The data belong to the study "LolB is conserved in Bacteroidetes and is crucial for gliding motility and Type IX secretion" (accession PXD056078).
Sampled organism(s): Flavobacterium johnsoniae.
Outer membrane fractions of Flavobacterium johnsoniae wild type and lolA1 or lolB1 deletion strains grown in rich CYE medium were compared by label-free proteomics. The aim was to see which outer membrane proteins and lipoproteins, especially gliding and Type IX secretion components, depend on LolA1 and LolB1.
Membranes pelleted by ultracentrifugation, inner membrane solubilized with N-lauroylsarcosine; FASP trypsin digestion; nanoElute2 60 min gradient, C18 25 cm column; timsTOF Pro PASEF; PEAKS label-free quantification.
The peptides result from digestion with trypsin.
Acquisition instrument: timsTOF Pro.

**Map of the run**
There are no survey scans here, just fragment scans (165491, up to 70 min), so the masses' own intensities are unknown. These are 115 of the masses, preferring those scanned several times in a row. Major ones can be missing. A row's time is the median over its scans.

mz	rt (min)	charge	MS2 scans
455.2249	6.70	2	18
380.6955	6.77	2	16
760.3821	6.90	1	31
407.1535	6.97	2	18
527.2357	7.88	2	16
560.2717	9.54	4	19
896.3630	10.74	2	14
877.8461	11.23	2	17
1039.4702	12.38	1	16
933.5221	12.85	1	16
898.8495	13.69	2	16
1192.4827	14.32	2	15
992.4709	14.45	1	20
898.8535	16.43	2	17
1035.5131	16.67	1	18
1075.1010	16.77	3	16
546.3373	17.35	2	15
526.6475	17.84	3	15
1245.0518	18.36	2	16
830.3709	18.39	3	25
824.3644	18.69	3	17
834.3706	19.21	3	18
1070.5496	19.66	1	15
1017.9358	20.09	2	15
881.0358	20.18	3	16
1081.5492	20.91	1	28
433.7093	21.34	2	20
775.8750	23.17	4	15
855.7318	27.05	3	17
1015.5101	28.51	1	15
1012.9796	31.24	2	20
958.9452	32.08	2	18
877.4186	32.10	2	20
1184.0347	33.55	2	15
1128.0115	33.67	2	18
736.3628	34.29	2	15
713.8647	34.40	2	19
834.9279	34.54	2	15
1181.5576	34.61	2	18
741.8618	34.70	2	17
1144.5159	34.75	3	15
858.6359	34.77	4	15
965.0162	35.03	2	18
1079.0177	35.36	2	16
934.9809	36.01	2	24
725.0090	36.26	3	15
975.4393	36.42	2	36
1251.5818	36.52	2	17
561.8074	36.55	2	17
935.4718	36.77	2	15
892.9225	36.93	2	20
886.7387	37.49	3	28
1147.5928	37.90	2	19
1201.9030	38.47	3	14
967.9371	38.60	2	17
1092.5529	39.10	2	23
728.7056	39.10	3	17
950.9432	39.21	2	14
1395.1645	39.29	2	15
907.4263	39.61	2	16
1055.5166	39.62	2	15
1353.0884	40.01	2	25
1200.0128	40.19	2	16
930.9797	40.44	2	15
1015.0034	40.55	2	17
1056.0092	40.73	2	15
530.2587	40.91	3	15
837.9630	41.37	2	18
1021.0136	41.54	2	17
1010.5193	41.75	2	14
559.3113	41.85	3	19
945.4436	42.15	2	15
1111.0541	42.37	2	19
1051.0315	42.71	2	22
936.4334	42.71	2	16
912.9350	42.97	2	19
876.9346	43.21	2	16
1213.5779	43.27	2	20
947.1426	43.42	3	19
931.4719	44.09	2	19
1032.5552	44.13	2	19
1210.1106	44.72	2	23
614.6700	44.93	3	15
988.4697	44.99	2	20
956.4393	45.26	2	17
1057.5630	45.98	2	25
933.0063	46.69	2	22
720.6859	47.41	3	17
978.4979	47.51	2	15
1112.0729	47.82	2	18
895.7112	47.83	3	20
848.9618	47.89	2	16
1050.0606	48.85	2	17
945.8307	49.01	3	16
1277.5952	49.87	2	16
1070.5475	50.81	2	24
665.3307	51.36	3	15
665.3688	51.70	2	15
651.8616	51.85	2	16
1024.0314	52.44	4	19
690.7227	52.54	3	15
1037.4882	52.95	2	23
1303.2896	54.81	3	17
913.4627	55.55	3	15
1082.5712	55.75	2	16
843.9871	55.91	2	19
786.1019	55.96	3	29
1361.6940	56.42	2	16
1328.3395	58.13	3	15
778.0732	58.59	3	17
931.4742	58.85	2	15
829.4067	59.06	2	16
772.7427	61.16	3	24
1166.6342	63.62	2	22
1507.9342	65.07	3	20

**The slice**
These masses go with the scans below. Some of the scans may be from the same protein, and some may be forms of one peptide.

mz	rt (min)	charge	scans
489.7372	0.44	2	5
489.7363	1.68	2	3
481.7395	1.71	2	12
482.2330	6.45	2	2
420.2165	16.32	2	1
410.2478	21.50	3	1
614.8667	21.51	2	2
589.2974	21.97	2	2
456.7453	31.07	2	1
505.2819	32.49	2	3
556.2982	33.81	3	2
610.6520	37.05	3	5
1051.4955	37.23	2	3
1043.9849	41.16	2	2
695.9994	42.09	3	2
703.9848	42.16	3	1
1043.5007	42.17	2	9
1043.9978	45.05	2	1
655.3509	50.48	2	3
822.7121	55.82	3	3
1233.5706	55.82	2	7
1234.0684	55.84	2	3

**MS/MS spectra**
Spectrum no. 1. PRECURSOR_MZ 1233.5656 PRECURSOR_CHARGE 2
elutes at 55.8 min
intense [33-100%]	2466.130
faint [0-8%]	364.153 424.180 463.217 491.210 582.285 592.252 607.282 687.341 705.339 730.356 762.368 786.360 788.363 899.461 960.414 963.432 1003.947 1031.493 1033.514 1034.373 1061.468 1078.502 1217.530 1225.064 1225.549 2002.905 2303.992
Annotated peaks:
- y5+, 582.29
- y8+ +LGF, 899.46
- b3+ +TDF, 364.15
- b4+ +V, 463.22
- b5+ +E, 592.25
- b6+ +L, 705.34
- b7+ +G, 762.37
- b9+ +NS, 963.43
- b6-H2O+, 687.34
- p-NH3++, 1225.06
- p+, 2466.13
Proposed peptides:
1) TDFVELGNSNPDFMLGFSNSFK, probability 0.90
From: SusC-like TonB-dependent receptor (Fjoh_4559, A5FB67)

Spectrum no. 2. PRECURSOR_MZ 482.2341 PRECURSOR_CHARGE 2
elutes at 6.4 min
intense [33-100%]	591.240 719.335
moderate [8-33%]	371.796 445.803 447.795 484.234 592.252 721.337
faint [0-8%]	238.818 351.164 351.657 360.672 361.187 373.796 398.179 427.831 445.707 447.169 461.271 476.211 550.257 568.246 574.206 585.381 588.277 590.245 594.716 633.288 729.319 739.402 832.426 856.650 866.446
Annotated peaks:
- y3+ +Q[+0.9840]GR, 361.19
- y4+ +D, 476.21
- y5+ +D, 591.24
- y6+ +K, 719.34
- y7+ +L, 832.43
- y5-NH3+, 574.21
- y6-H2O++, 351.16
- y6-NH3++, 351.66
Proposed peptides:
1) MLKDDQ[+0.9840]GR, probability 0.98
From: SusC-like TonB-dependent receptor (Fjoh_4559, A5FB67)

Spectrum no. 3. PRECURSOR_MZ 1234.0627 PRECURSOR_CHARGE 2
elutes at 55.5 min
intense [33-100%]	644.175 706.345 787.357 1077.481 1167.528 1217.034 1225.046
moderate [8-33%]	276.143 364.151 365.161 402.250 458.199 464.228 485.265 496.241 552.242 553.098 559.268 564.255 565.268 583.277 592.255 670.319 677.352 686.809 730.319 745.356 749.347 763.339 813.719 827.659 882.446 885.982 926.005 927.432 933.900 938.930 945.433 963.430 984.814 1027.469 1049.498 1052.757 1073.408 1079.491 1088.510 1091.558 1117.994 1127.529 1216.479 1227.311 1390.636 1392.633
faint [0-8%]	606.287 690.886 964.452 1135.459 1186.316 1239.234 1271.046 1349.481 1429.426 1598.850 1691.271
Annotated peaks: none made
Proposed peptides: unassigned

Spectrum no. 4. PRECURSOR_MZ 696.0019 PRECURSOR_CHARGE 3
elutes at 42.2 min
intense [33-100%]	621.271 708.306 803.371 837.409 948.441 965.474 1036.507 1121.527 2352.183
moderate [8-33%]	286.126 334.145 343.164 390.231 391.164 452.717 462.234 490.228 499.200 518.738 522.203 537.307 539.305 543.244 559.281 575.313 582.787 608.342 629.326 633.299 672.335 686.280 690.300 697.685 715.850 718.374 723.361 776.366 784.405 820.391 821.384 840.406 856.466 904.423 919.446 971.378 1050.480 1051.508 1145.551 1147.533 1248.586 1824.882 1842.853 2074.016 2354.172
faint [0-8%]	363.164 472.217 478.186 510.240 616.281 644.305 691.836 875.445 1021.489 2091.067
Annotated peaks:
- y4+, 390.23
- y5+ +F, 537.31
- y6+ +A, 608.34
- y7+ +D, 723.36
- y8+ +N, 837.41
- y9+ +Q, 965.47
- y10+ +A, 1036.51
- y11++ +Q, 582.79
- y12++ +T, 633.30
- y17+, 1824.88
- b4+, 391.16
- b5+ +V, 490.23
- b6+ +M, 621.27
- b7+ +S, 708.31
- b8+ +L, 821.38
- b10+ +TQ, 1050.48
- b11+ +A, 1121.53
- y8-NH3+, 820.39
- y9-NH3+, 948.44
- y10-NH3++, 510.24
- y11-NH3+, 1147.53
- y12-NH3+, 1248.59
- b5-H2O+, 472.22
- b7-H2O+, 690.30
- b8-H2O+, 803.37
- b9-H2O+, 904.42
- a4+, 363.16
- a5+, 462.23
- GGEV internal, 343.16
Proposed peptides:
1) FGGEVMSLTQAQNDAFGVSK, probability 0.99
From: SusC-like TonB-dependent receptor (Fjoh_4559, A5FB67)

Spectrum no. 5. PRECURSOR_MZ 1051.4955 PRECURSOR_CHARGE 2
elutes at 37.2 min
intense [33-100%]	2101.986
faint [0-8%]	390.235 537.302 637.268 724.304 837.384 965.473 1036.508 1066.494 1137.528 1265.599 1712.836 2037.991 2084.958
Compared with scan 4, the neutral mass is about 15.99 Da heavier. Shared peaks include scan 4's y4+, y5+, y9+ and y10+. Moved by the same mass: that scan's b6+ to 637.27, b7+ to 724.30, b8+ to 837.38, b10+ to 1066.49, b11+ to 1137.53.
Annotated peaks:
- y4+, 390.24
- y5+ +F, 537.30
- y9+, 965.47
- y10+ +A, 1036.51
- b6+, 637.27
- b7+ +S, 724.30
- b8+ +L, 837.38
- b10+ +TQ, 1066.49
- b11+ +A, 1137.53
- b12+ +Q, 1265.60
- p+, 2101.99
Proposed peptides:
1) FGGEVM[+15.9949]SLTQAQNDAFGVSK, probability 0.90
From: SusC-like TonB-dependent receptor (Fjoh_4559, A5FB67)

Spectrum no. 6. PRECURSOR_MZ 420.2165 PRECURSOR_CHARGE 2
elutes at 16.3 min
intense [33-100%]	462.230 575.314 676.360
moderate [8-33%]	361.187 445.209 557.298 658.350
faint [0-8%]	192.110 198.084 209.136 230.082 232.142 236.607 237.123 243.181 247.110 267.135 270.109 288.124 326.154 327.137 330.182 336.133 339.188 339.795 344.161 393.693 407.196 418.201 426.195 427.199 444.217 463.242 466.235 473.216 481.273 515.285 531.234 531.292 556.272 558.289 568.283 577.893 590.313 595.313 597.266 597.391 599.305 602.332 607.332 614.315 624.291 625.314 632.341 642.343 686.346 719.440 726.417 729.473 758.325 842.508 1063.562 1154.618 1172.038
Annotated peaks:
- y2+ +GR, 232.14
- y3+ +E, 361.19
- y4+ +T, 462.23
- y5+ +L, 575.31
- y6+ +T, 676.36
- y3-NH3+, 344.16
- y4-H2O+, 444.22
- y4-NH3+, 445.21
- y5-H2O+, 557.30
- y5-NH3+, 558.29
- y6-H2O+, 658.35
- b2-H2O+, 247.11
- a2+, 237.12
Proposed peptides:
1) YTLTEGR, probability 0.99
From: SusC-like TonB-dependent receptor (Fjoh_4559, A5FB67)

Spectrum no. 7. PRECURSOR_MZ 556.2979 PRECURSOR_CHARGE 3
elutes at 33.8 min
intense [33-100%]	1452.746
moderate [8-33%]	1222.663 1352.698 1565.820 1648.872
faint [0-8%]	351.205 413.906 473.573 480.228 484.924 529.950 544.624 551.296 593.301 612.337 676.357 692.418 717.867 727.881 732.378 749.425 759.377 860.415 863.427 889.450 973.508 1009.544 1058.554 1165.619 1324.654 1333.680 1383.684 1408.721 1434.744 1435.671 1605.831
Annotated peaks:
- y3+ +GFK, 351.21
- y7+, 749.43
- y9+ +PY, 1009.54
- y10+ +R, 1165.62
- y11+ +G, 1222.66
- y12++ +E, 676.36
- y13+ +T, 1452.75
- y13+++, 484.92
- y14+ +L, 1565.82
- y12-H2O+, 1333.68
- y13-H2O+, 1434.74
- y13-H2O++, 717.87
Proposed peptides:
1) TLTEGRPYGVIEGFK, probability 0.99
From: SusC-like TonB-dependent receptor (Fjoh_4559, A5FB67)

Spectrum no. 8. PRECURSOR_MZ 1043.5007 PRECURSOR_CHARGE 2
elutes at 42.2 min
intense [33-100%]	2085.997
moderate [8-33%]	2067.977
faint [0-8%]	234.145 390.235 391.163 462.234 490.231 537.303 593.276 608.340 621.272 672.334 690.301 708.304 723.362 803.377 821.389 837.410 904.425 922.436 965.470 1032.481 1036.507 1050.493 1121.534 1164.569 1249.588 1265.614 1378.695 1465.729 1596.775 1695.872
Same neutral mass as scan 4, in a different charge state and at about the same time. The peaks in common include scan 4's b11+, y4+, y5+, y6+, y7+, y8+, y9+ and y10+.
Annotated peaks:
- y2+ +SK, 234.15
- y4+ +GV, 390.24
- y5+ +F, 537.30
- y6+ +A, 608.34
- y7+ +D, 723.36
- y8+ +N, 837.41
- y9+ +Q, 965.47
- y10+ +A, 1036.51
- y11+ +Q, 1164.57
- y12+ +T, 1265.61
- y13+ +L, 1378.70
- y14+ +S, 1465.73
- y15+ +M, 1596.78
- b4+, 391.16
- b5+ +V, 490.23
- b6+ +M, 621.27
- b7+ +S, 708.30
- b8+ +L, 821.39
- b9+ +T, 922.44
- b10+ +Q, 1050.49
- b11+ +A, 1121.53
- b12+ +Q, 1249.59
- b8-H2O+, 803.38
- b9-H2O+, 904.43
- b10-H2O+, 1032.48
- a5+, 462.23
- a6+, 593.28
- p+, 2086.00
Proposed peptides:
1) FGGEVMSLTQAQNDAFGVSK, probability 0.99
From: SusC-like TonB-dependent receptor (Fjoh_4559, A5FB67)

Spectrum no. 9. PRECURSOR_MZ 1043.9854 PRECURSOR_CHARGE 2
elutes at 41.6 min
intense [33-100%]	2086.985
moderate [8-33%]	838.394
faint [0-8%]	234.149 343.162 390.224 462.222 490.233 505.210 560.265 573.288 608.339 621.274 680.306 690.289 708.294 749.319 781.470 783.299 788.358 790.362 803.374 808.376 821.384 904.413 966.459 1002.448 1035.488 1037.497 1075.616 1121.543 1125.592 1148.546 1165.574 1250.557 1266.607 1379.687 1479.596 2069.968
Against scan 8, this peptide measures about 0.97 Da heavier. Recurring here: scan 8's b5+, b6+, b7+, b8+, b11+, y2+ and y6+. Moved by the same mass: scan 8's y8+ to 838.39, y9+ to 966.46, y10+ to 1037.50, y12+ to 1266.61, y13+ to 1379.69.
Annotated peaks:
- y2+ +SK, 234.15
- y6+, 608.34
- y8+ +N[+0.9840]D, 838.39
- y9+ +Q, 966.46
- y10+ +A, 1037.50
- y11+ +Q, 1165.57
- y12+ +T, 1266.61
- y13+ +L, 1379.69
- b5+, 490.23
- b6+ +M, 621.27
- b7+ +S, 708.29
- b8+ +L, 821.38
- b11+ +TQA, 1121.54
- y11-NH3+, 1148.55
- y15-H2O++, 790.36
- b7-H2O+, 690.29
- b8-H2O+, 803.37
- b9-H2O+, 904.41
- p-NH3++, 1035.49
- p+, 2086.99
- GGEV internal, 343.16
Proposed peptides:
1) FGGEVMSLTQAQN[+0.9840]DAFGVSK, probability 0.85
From: SusC-like TonB-dependent receptor (Fjoh_4559, A5FB67)

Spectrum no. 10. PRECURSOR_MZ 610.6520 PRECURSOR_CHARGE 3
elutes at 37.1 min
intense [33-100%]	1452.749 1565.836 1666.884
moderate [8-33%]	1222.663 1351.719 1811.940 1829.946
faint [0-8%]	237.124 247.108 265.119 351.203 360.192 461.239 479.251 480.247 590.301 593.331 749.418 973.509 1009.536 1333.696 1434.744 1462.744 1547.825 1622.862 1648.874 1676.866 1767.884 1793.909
Compared with scan 7, the neutral mass is about 163.06 Da heavier. Recurring here: scan 7's y3+, y7+, y9+, y11+, y13+ and y14+.
Annotated peaks:
- y3+ +GFK, 351.20
- y4+ +E, 480.25
- y5+ +I, 593.33
- y7+ +GV, 749.42
- y9+ +PY, 1009.54
- y11+ +GR, 1222.66
- y13+ +TE, 1452.75
- y14+ +L, 1565.84
- y15+ +T, 1666.88
- b2+ +YT, 265.12
- b4+ +LT, 479.25
- y13-H2O+, 1434.74
- y14-H2O+, 1547.83
- y15-H2O+, 1648.87
- b2-H2O+, 247.11
- b3-H2O+, 360.19
- b4-H2O+, 461.24
- a2+, 237.12
- p+, 1829.95
Proposed peptides:
1) YTLTEGRPYGVIEGFK, probability 0.99
From: SusC-like TonB-dependent receptor (Fjoh_4559, A5FB67)

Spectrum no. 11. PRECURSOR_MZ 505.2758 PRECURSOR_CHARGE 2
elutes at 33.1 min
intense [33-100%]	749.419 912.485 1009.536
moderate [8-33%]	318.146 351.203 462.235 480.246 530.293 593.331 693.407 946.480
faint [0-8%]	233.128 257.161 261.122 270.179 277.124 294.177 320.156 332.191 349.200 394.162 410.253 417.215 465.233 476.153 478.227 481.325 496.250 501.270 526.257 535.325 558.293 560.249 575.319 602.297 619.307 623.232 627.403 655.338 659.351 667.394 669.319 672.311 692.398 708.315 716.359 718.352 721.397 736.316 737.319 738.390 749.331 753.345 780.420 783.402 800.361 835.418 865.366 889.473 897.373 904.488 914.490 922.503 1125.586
Against scan 10, this peptide measures about 820.40 Da lighter. Recurring here: scan 10's y3+, y4+, y5+ and y7+.
Annotated peaks:
- y2+ +FK, 294.18
- y3+ +G, 351.20
- y4+ +E, 480.25
- y5+ +I, 593.33
- y6+ +V, 692.40
- y7+ +G, 749.42
- y8+ +Y, 912.49
- b2+ +PY, 261.12
- b3+ +G, 318.15
- b4+ +V, 417.22
- b5+ +I, 530.29
- b6+ +E, 659.35
- b7+ +G, 716.36
- y4-H2O+, 462.24
- y5-H2O+, 575.32
- a2+, 233.13
- p+, 1009.54
- GVI internal, 270.18
Proposed peptides:
1) PYGVIEGFK, probability 0.99
From: SusC-like TonB-dependent receptor (Fjoh_4559, A5FB67)

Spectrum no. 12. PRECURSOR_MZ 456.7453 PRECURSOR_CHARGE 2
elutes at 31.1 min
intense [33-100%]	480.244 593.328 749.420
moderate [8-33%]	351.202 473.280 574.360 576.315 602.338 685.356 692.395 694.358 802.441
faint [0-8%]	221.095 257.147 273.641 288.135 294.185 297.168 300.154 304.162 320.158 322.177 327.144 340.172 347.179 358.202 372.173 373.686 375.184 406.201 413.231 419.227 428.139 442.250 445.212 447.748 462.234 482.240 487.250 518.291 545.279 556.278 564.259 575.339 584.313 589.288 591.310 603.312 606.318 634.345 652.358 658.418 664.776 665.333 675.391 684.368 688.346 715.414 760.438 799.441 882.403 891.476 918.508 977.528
Relative to scan 11, the neutral mass is about 97.06 Da lighter. Shared peaks include that scan's y2+, y3+, y4+, y5+, y6+ and y7+. Moved by the same mass: that scan's b4+ to 320.16 (b3+ here).
Annotated peaks:
- y2+ +FK, 294.19
- y3+ +G, 351.20
- y4+ +E, 480.24
- y5+ +I, 593.33
- y5++, 297.17
- y6+ +V, 692.40
- y7+ +G, 749.42
- b2+ +YG, 221.10
- b3+ +V, 320.16
- y4-H2O+, 462.23
- IEG internal, 300.15
Proposed peptides:
1) YGVIEGFK, probability 0.99
From: SusC-like TonB-dependent receptor (Fjoh_4559, A5FB67)

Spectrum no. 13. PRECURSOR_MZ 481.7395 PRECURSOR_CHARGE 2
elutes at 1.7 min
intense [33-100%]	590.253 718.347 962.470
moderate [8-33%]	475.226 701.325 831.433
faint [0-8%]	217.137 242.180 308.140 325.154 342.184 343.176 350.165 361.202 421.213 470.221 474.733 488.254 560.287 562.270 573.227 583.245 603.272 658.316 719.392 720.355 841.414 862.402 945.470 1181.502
Compared with scan 2, the neutral mass is about 0.99 Da lighter. Shifted by that mass: scan 2's y4+ to 475.23, y5+ to 590.25, y6+ to 718.35, y7+ to 831.43.
Annotated peaks:
- y4+, 475.23
- y5+ +D, 590.25
- y6+ +K, 718.35
- y7+ +L, 831.43
- b4+, 488.25
- y3-NH3+, 343.18
- y5-NH3+, 573.23
- y6-NH3+, 701.33
- a2+, 217.14
- p+, 962.47
Proposed peptides:
1) MLKDDQGR, probability 0.99
From: SusC-like TonB-dependent receptor (Fjoh_4559, A5FB67)

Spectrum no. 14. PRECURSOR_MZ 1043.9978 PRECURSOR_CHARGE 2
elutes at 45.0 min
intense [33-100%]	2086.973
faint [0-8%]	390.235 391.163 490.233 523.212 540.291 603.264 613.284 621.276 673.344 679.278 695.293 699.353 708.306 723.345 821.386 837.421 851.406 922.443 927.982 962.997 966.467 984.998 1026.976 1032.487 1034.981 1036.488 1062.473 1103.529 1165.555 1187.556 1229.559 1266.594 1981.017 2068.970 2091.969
Same precursor as scan 9, but 3 min later. A modification may sit on another residue here, which would move the fragments between the two sites. Shared peaks include that scan's b5+, b6+, b7+, b8+, y9+, y11+ and y12+.
Annotated peaks:
- y4+, 390.24
- y8+, 837.42
- y9+ +Q[+0.9840], 966.47
- y11+ +QA, 1165.56
- y12+ +T, 1266.59
- b4+, 391.16
- b5+ +V, 490.23
- b6+ +M, 621.28
- b7+ +S, 708.31
- b8+ +L, 821.39
- b9+ +T, 922.44
- b6-H2O+, 603.26
- b10-H2O+, 1032.49
- b11-H2O+, 1103.53
- p-H2O++, 1034.98
Proposed peptides:
1) FGGEVMSLTQAQ[+0.9840]NDAFGVSK, probability 0.75
2) FGGEVMSLTQAQN[+0.9840]DAFGVSK, probability 0.15
These differ only in where the modification sits.
From: SusC-like TonB-dependent receptor (Fjoh_4559, A5FB67)

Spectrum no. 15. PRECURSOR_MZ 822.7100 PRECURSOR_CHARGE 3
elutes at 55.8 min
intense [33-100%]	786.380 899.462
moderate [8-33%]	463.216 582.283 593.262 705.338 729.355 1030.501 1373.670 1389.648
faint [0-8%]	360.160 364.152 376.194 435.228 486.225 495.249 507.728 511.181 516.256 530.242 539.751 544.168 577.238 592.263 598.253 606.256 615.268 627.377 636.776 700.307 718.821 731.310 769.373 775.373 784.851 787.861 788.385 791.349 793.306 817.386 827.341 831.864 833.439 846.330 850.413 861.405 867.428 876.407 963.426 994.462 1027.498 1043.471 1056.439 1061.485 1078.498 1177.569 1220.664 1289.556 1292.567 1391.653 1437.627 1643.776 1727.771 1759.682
The same neutral mass as scan 1, in a different charge state and at about the same time. The peaks in common include that scan's b3+, b4+, b5+, b6+, b9+, y5+ and y8+.
Annotated peaks:
- y4+, 495.25
- y5+ +S, 582.28
- y6+ +F, 729.36
- y7+ +G, 786.38
- y8+ +L, 899.46
- y9+ +M, 1030.50
- y10+ +F, 1177.57
- y12+ +PD, 1389.65
- b3+ +TDF, 364.15
- b4+ +V, 463.22
- b5+ +E, 592.26
- b6+ +L, 705.34
- b8+ +GN, 876.41
- b9+ +S, 963.43
- b12+ +NPD, 1289.56
- y19-NH3++, 1043.47
Proposed peptides:
1) TDFVELGNSNPDFMLGFSNSFK, probability 0.99
From: SusC-like TonB-dependent receptor (Fjoh_4559, A5FB67)

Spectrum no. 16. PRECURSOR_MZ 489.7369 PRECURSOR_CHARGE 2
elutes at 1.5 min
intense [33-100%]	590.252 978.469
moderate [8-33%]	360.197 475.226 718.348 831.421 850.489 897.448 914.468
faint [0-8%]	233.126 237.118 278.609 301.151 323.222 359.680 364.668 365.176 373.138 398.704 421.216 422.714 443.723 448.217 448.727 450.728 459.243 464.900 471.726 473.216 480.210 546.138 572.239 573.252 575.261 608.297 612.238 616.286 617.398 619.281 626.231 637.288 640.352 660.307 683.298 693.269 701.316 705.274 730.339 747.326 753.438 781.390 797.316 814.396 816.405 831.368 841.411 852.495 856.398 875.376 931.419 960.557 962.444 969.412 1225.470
Relative to scan 13, this peptide measures about 15.99 Da heavier. Recurring here: scan 13's y4+, y5+, y6+ and y7+.
Annotated peaks:
- y3+ +QGR, 360.20
- y4+ +D, 475.23
- y5+ +D, 590.25
- y6+ +K, 718.35
- y6++, 359.68
- y7+ +L, 831.42
- b5+, 619.28
- b6+ +Q, 747.33
- y5-H2O+, 572.24
- y6-NH3+, 701.32
- y7-NH3+, 814.40
- p+, 978.47
Proposed peptides:
1) M[+15.9949]LKDDQGR, probability 0.99
From: SusC-like TonB-dependent receptor (Fjoh_4559, A5FB67)

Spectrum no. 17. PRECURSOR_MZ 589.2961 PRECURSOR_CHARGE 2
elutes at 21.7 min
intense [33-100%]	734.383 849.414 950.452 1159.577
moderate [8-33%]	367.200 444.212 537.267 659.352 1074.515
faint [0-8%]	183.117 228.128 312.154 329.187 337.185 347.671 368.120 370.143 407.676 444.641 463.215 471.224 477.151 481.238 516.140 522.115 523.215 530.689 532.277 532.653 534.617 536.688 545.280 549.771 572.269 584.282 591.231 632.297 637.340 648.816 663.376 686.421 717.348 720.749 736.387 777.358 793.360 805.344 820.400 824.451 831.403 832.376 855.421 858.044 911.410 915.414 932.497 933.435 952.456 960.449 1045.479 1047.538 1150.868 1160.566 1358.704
Annotated peaks:
- y3+ +GYK, 367.20
- y4+ +N, 481.24
- y6+ +GV, 637.34
- y7+ +P, 734.38
- y8+ +D, 849.41
- y9+ +T, 950.45
- y10++ +L, 532.28
- b3+ +NLT, 329.19
- b4+ +D, 444.21
- y7-NH3+, 717.35
- y8-H2O+, 831.40
- y8-NH3+, 832.38
- y9-NH3+, 933.44
- b3-NH3+, 312.15
Proposed peptides:
1) NLTDPGVNGYK, probability 0.99
From: SusC-like TonB-dependent receptor (Fjoh_4559, A5FB67)

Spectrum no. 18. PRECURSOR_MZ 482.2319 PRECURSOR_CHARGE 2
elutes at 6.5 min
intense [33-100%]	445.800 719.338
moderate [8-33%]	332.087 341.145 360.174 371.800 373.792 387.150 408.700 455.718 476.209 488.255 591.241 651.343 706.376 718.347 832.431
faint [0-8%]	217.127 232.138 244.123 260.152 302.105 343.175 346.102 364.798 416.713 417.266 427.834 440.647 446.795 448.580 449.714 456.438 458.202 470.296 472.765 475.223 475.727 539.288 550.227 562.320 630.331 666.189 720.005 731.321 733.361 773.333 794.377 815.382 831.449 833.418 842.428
Same precursor as scan 2 and at about the same time. The peaks in common include that scan's y4+, y5+, y6+ and y7+.
Annotated peaks:
- y2+ +GR, 232.14
- y4+ +DQ[+0.9840], 476.21
- y5+ +D, 591.24
- y6+ +K, 719.34
- y6++, 360.17
- y7+ +L, 832.43
- y7++, 416.71
- b4+, 488.26
- y3-H2O+, 343.18
- y4-H2O+, 458.20
- y7-NH3+, 815.38
Proposed peptides:
1) MLKDDQ[+0.9840]GR, probability 0.98
From: SusC-like TonB-dependent receptor (Fjoh_4559, A5FB67)

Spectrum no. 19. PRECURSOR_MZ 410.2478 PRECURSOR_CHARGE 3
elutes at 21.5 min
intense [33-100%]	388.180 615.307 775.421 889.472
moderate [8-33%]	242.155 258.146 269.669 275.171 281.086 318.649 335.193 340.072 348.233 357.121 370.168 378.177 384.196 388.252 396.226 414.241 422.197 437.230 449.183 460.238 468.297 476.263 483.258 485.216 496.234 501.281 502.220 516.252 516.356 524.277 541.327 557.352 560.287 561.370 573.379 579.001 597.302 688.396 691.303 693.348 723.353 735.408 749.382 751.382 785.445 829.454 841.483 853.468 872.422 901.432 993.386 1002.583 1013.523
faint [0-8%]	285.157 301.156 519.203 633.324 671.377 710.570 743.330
Annotated peaks:
- y2+ +QK, 275.17
- y3+ +I, 388.25
- y4+ +K, 516.36
- y5+ +G, 573.38
- y6+ +D, 688.40
- y7+ +S, 775.42
- y8+ +N, 889.47
- b5+, 541.33
- b8+ +DGK, 841.48
- y2-NH3+, 258.15
- y6-NH3+, 671.38
- SDGK internal, 388.18
Proposed peptides:
1) ILLNSDGKIQK, probability 0.99
From: SusC-like TonB-dependent receptor (Fjoh_4559, A5FB67)

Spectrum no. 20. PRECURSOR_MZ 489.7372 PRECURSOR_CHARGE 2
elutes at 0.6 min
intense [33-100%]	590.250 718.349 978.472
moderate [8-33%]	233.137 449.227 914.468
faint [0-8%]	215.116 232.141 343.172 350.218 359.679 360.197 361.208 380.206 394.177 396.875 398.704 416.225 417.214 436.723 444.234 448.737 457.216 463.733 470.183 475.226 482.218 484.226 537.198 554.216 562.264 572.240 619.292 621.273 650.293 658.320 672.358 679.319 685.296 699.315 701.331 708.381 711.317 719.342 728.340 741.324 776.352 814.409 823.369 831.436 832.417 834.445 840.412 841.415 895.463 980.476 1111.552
Same precursor as scan 16. Recurring here: that scan's y3+, y4+, y5+, y6+, y6++ and y7+.
Annotated peaks:
- y2+ +GR, 232.14
- y3+ +Q, 360.20
- y4+ +D, 475.23
- y5+ +D, 590.25
- y6+ +K, 718.35
- y6++, 359.68
- y7+ +L, 831.44
- y7++, 416.23
- y2-NH3+, 215.12
- y3-NH3+, 343.17
- y4-H2O+, 457.22
- y5-H2O+, 572.24
- y6-NH3+, 701.33
- y7-NH3+, 814.41
- p+, 978.47
Proposed peptides:
1) M[+15.9949]LKDDQGR, probability 0.99
From: SusC-like TonB-dependent receptor (Fjoh_4559, A5FB67)

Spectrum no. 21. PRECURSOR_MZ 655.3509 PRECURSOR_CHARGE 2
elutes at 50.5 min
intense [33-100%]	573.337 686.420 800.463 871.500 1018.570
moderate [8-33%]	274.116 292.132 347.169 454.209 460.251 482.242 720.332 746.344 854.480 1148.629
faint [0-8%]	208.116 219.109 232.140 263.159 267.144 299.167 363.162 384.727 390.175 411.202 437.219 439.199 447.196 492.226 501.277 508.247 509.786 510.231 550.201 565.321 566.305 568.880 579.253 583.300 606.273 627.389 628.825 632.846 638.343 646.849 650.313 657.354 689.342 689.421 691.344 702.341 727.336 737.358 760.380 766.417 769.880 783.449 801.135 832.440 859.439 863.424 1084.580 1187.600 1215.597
Annotated peaks:
- y2+ +GR, 232.14
- y3+ +D, 347.17
- y4+ +I, 460.25
- y5+ +L, 573.34
- y6+ +I, 686.42
- y7+ +N, 800.46
- y8+ +A, 871.50
- y9+ +F, 1018.57
- y9++, 509.79
- b3+ +GSF, 292.13
- b4+ +F, 439.20
- b5+ +A, 510.23
- b7+ +NI, 737.36
- y7-NH3+, 783.45
- y8-NH3+, 854.48
- y9-NH3++, 501.28
- b3-H2O+, 274.12
- b5-H2O+, 492.23
- b6-H2O+, 606.27
- b7-NH3+, 720.33
- b8-H2O+, 832.44
- a4+, 411.20
- a5+, 482.24
Proposed peptides:
1) GSFFANILIDGR, probability 0.99
From: SusC-like TonB-dependent receptor (Fjoh_4559, A5FB67)

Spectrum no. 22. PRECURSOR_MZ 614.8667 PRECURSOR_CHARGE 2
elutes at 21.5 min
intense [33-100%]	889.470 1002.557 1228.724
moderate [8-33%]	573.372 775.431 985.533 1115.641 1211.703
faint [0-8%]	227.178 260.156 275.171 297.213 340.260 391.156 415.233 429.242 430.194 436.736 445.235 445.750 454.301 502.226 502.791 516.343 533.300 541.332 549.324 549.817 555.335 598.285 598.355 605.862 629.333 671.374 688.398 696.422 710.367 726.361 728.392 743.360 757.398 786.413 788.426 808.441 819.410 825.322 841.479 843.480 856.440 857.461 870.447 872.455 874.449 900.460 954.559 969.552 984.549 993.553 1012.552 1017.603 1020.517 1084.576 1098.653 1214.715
The same neutral mass as scan 19, in a different charge state and at about the same time. Shared peaks include that scan's b5+, b8+, y2+, y4+, y5+, y6+, y7+ and y8+.
Annotated peaks:
- y2+ +QK, 275.17
- y4+ +KI, 516.34
- y5+ +G, 573.37
- y6+ +D, 688.40
- y7+ +S, 775.43
- y8+ +N, 889.47
- y8++, 445.24
- y9+ +L, 1002.56
- y10+ +L, 1115.64
- b2+ +IL, 227.18
- b3+ +L, 340.26
- b4+ +N, 454.30
- b5+ +S, 541.33
- b8+ +DGK, 841.48
- b9+ +I, 954.56
- y6-NH3+, 671.37
- y8-NH3+, 872.46
- y9-H2O+, 984.55
- y9-NH3+, 985.53
- y10-H2O++, 549.32
- y10-NH3++, 549.82
- b10-NH3++, 533.30
- p-H2O++, 605.86
- p+, 1228.72
- LNSD internal, 430.19
Proposed peptides:
1) ILLNSDGKIQK, probability 0.99
From: SusC-like TonB-dependent receptor (Fjoh_4559, A5FB67)

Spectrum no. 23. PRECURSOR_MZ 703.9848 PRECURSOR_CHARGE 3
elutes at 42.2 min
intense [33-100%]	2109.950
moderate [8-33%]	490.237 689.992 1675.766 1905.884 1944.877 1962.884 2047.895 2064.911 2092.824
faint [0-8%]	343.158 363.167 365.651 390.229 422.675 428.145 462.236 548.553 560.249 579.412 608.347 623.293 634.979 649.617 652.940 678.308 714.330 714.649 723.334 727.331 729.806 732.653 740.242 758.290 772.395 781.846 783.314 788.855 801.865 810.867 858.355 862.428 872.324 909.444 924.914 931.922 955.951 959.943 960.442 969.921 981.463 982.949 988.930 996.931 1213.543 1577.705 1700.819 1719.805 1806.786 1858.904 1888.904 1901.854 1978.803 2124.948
Annotated peaks:
- y4+, 390.23
- y6+ +AF, 608.35
- y15++, 810.87
- y16+ +V, 1719.81
- y17++ +E, 924.91
- y18+ +G, 1905.88
- y19+ +G, 1962.88
- b5+, 490.24
- y7-NH3++, 365.65
- y8-NH3++, 422.68
- y15-H2O++, 801.87
- y19-H2O+, 1944.88
- a5+, 462.24
- p+, 2109.95
Proposed peptides:
1) FGGEVMSLTQAQNDAFGVSK with an aluminium ion in place of three protons (+23.958 Da) (unlocalised), probability 0.40
From: SusC-like TonB-dependent receptor (Fjoh_4559, A5FB67), if the peptide is right

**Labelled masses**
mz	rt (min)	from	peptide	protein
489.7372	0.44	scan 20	M[+15.9949]LKDDQGR	SusC-like TonB-dependent receptor (A5FB67)
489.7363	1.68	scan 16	M[+15.9949]LKDDQGR	SusC-like TonB-dependent receptor (A5FB67)
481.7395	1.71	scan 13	MLKDDQGR	SusC-like TonB-dependent receptor (A5FB67)
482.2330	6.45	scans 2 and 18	MLKDDQ[+0.9840]GR	SusC-like TonB-dependent receptor (A5FB67)
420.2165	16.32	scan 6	YTLTEGR	SusC-like TonB-dependent receptor (A5FB67)
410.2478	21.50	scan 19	ILLNSDGKIQK	SusC-like TonB-dependent receptor (A5FB67)
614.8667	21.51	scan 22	ILLNSDGKIQK	SusC-like TonB-dependent receptor (A5FB67)
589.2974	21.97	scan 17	NLTDPGVNGYK	SusC-like TonB-dependent receptor (A5FB67)
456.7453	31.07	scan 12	YGVIEGFK	SusC-like TonB-dependent receptor (A5FB67)
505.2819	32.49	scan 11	PYGVIEGFK	SusC-like TonB-dependent receptor (A5FB67)
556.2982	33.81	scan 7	TLTEGRPYGVIEGFK	SusC-like TonB-dependent receptor (A5FB67)
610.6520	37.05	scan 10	YTLTEGRPYGVIEGFK	SusC-like TonB-dependent receptor (A5FB67)
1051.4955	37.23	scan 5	FGGEVM[+15.9949]SLTQAQNDAFGVSK	SusC-like TonB-dependent receptor (A5FB67)
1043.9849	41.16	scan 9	FGGEVMSLTQAQN[+0.9840]DAFGVSK	SusC-like TonB-dependent receptor (A5FB67)
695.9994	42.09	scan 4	FGGEVMSLTQAQNDAFGVSK	SusC-like TonB-dependent receptor (A5FB67)
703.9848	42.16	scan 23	FGGEVMSLTQAQNDAFGVSK with an aluminium ion in place of three protons (+23.958 Da); the site is not settled (only a guess)	SusC-like TonB-dependent receptor (A5FB67), if the peptide is right
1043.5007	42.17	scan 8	FGGEVMSLTQAQNDAFGVSK	SusC-like TonB-dependent receptor (A5FB67)
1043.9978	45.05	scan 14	FGGEVMSLTQAQ[+0.9840]NDAFGVSK (site uncertain)	SusC-like TonB-dependent receptor (A5FB67)
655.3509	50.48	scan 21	GSFFANILIDGR	SusC-like TonB-dependent receptor (A5FB67)
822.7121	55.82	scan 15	TDFVELGNSNPDFMLGFSNSFK	SusC-like TonB-dependent receptor (A5FB67)
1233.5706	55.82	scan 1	TDFVELGNSNPDFMLGFSNSFK	SusC-like TonB-dependent receptor (A5FB67)
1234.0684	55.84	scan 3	unknown	-

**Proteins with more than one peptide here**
- Scans 1, 2, 4, 5, 6, 7, 8, 9, 10, 11, 12, 13, 14, 15, 16, 17, 18, 19, 20, 21 and 22: 11 peptides of SusC-like TonB-dependent receptor (Fjoh_4559, A5FB67). These scans cover residues 784-851 and 853-884 of its 1010 residues. Scan 23 may belong here too.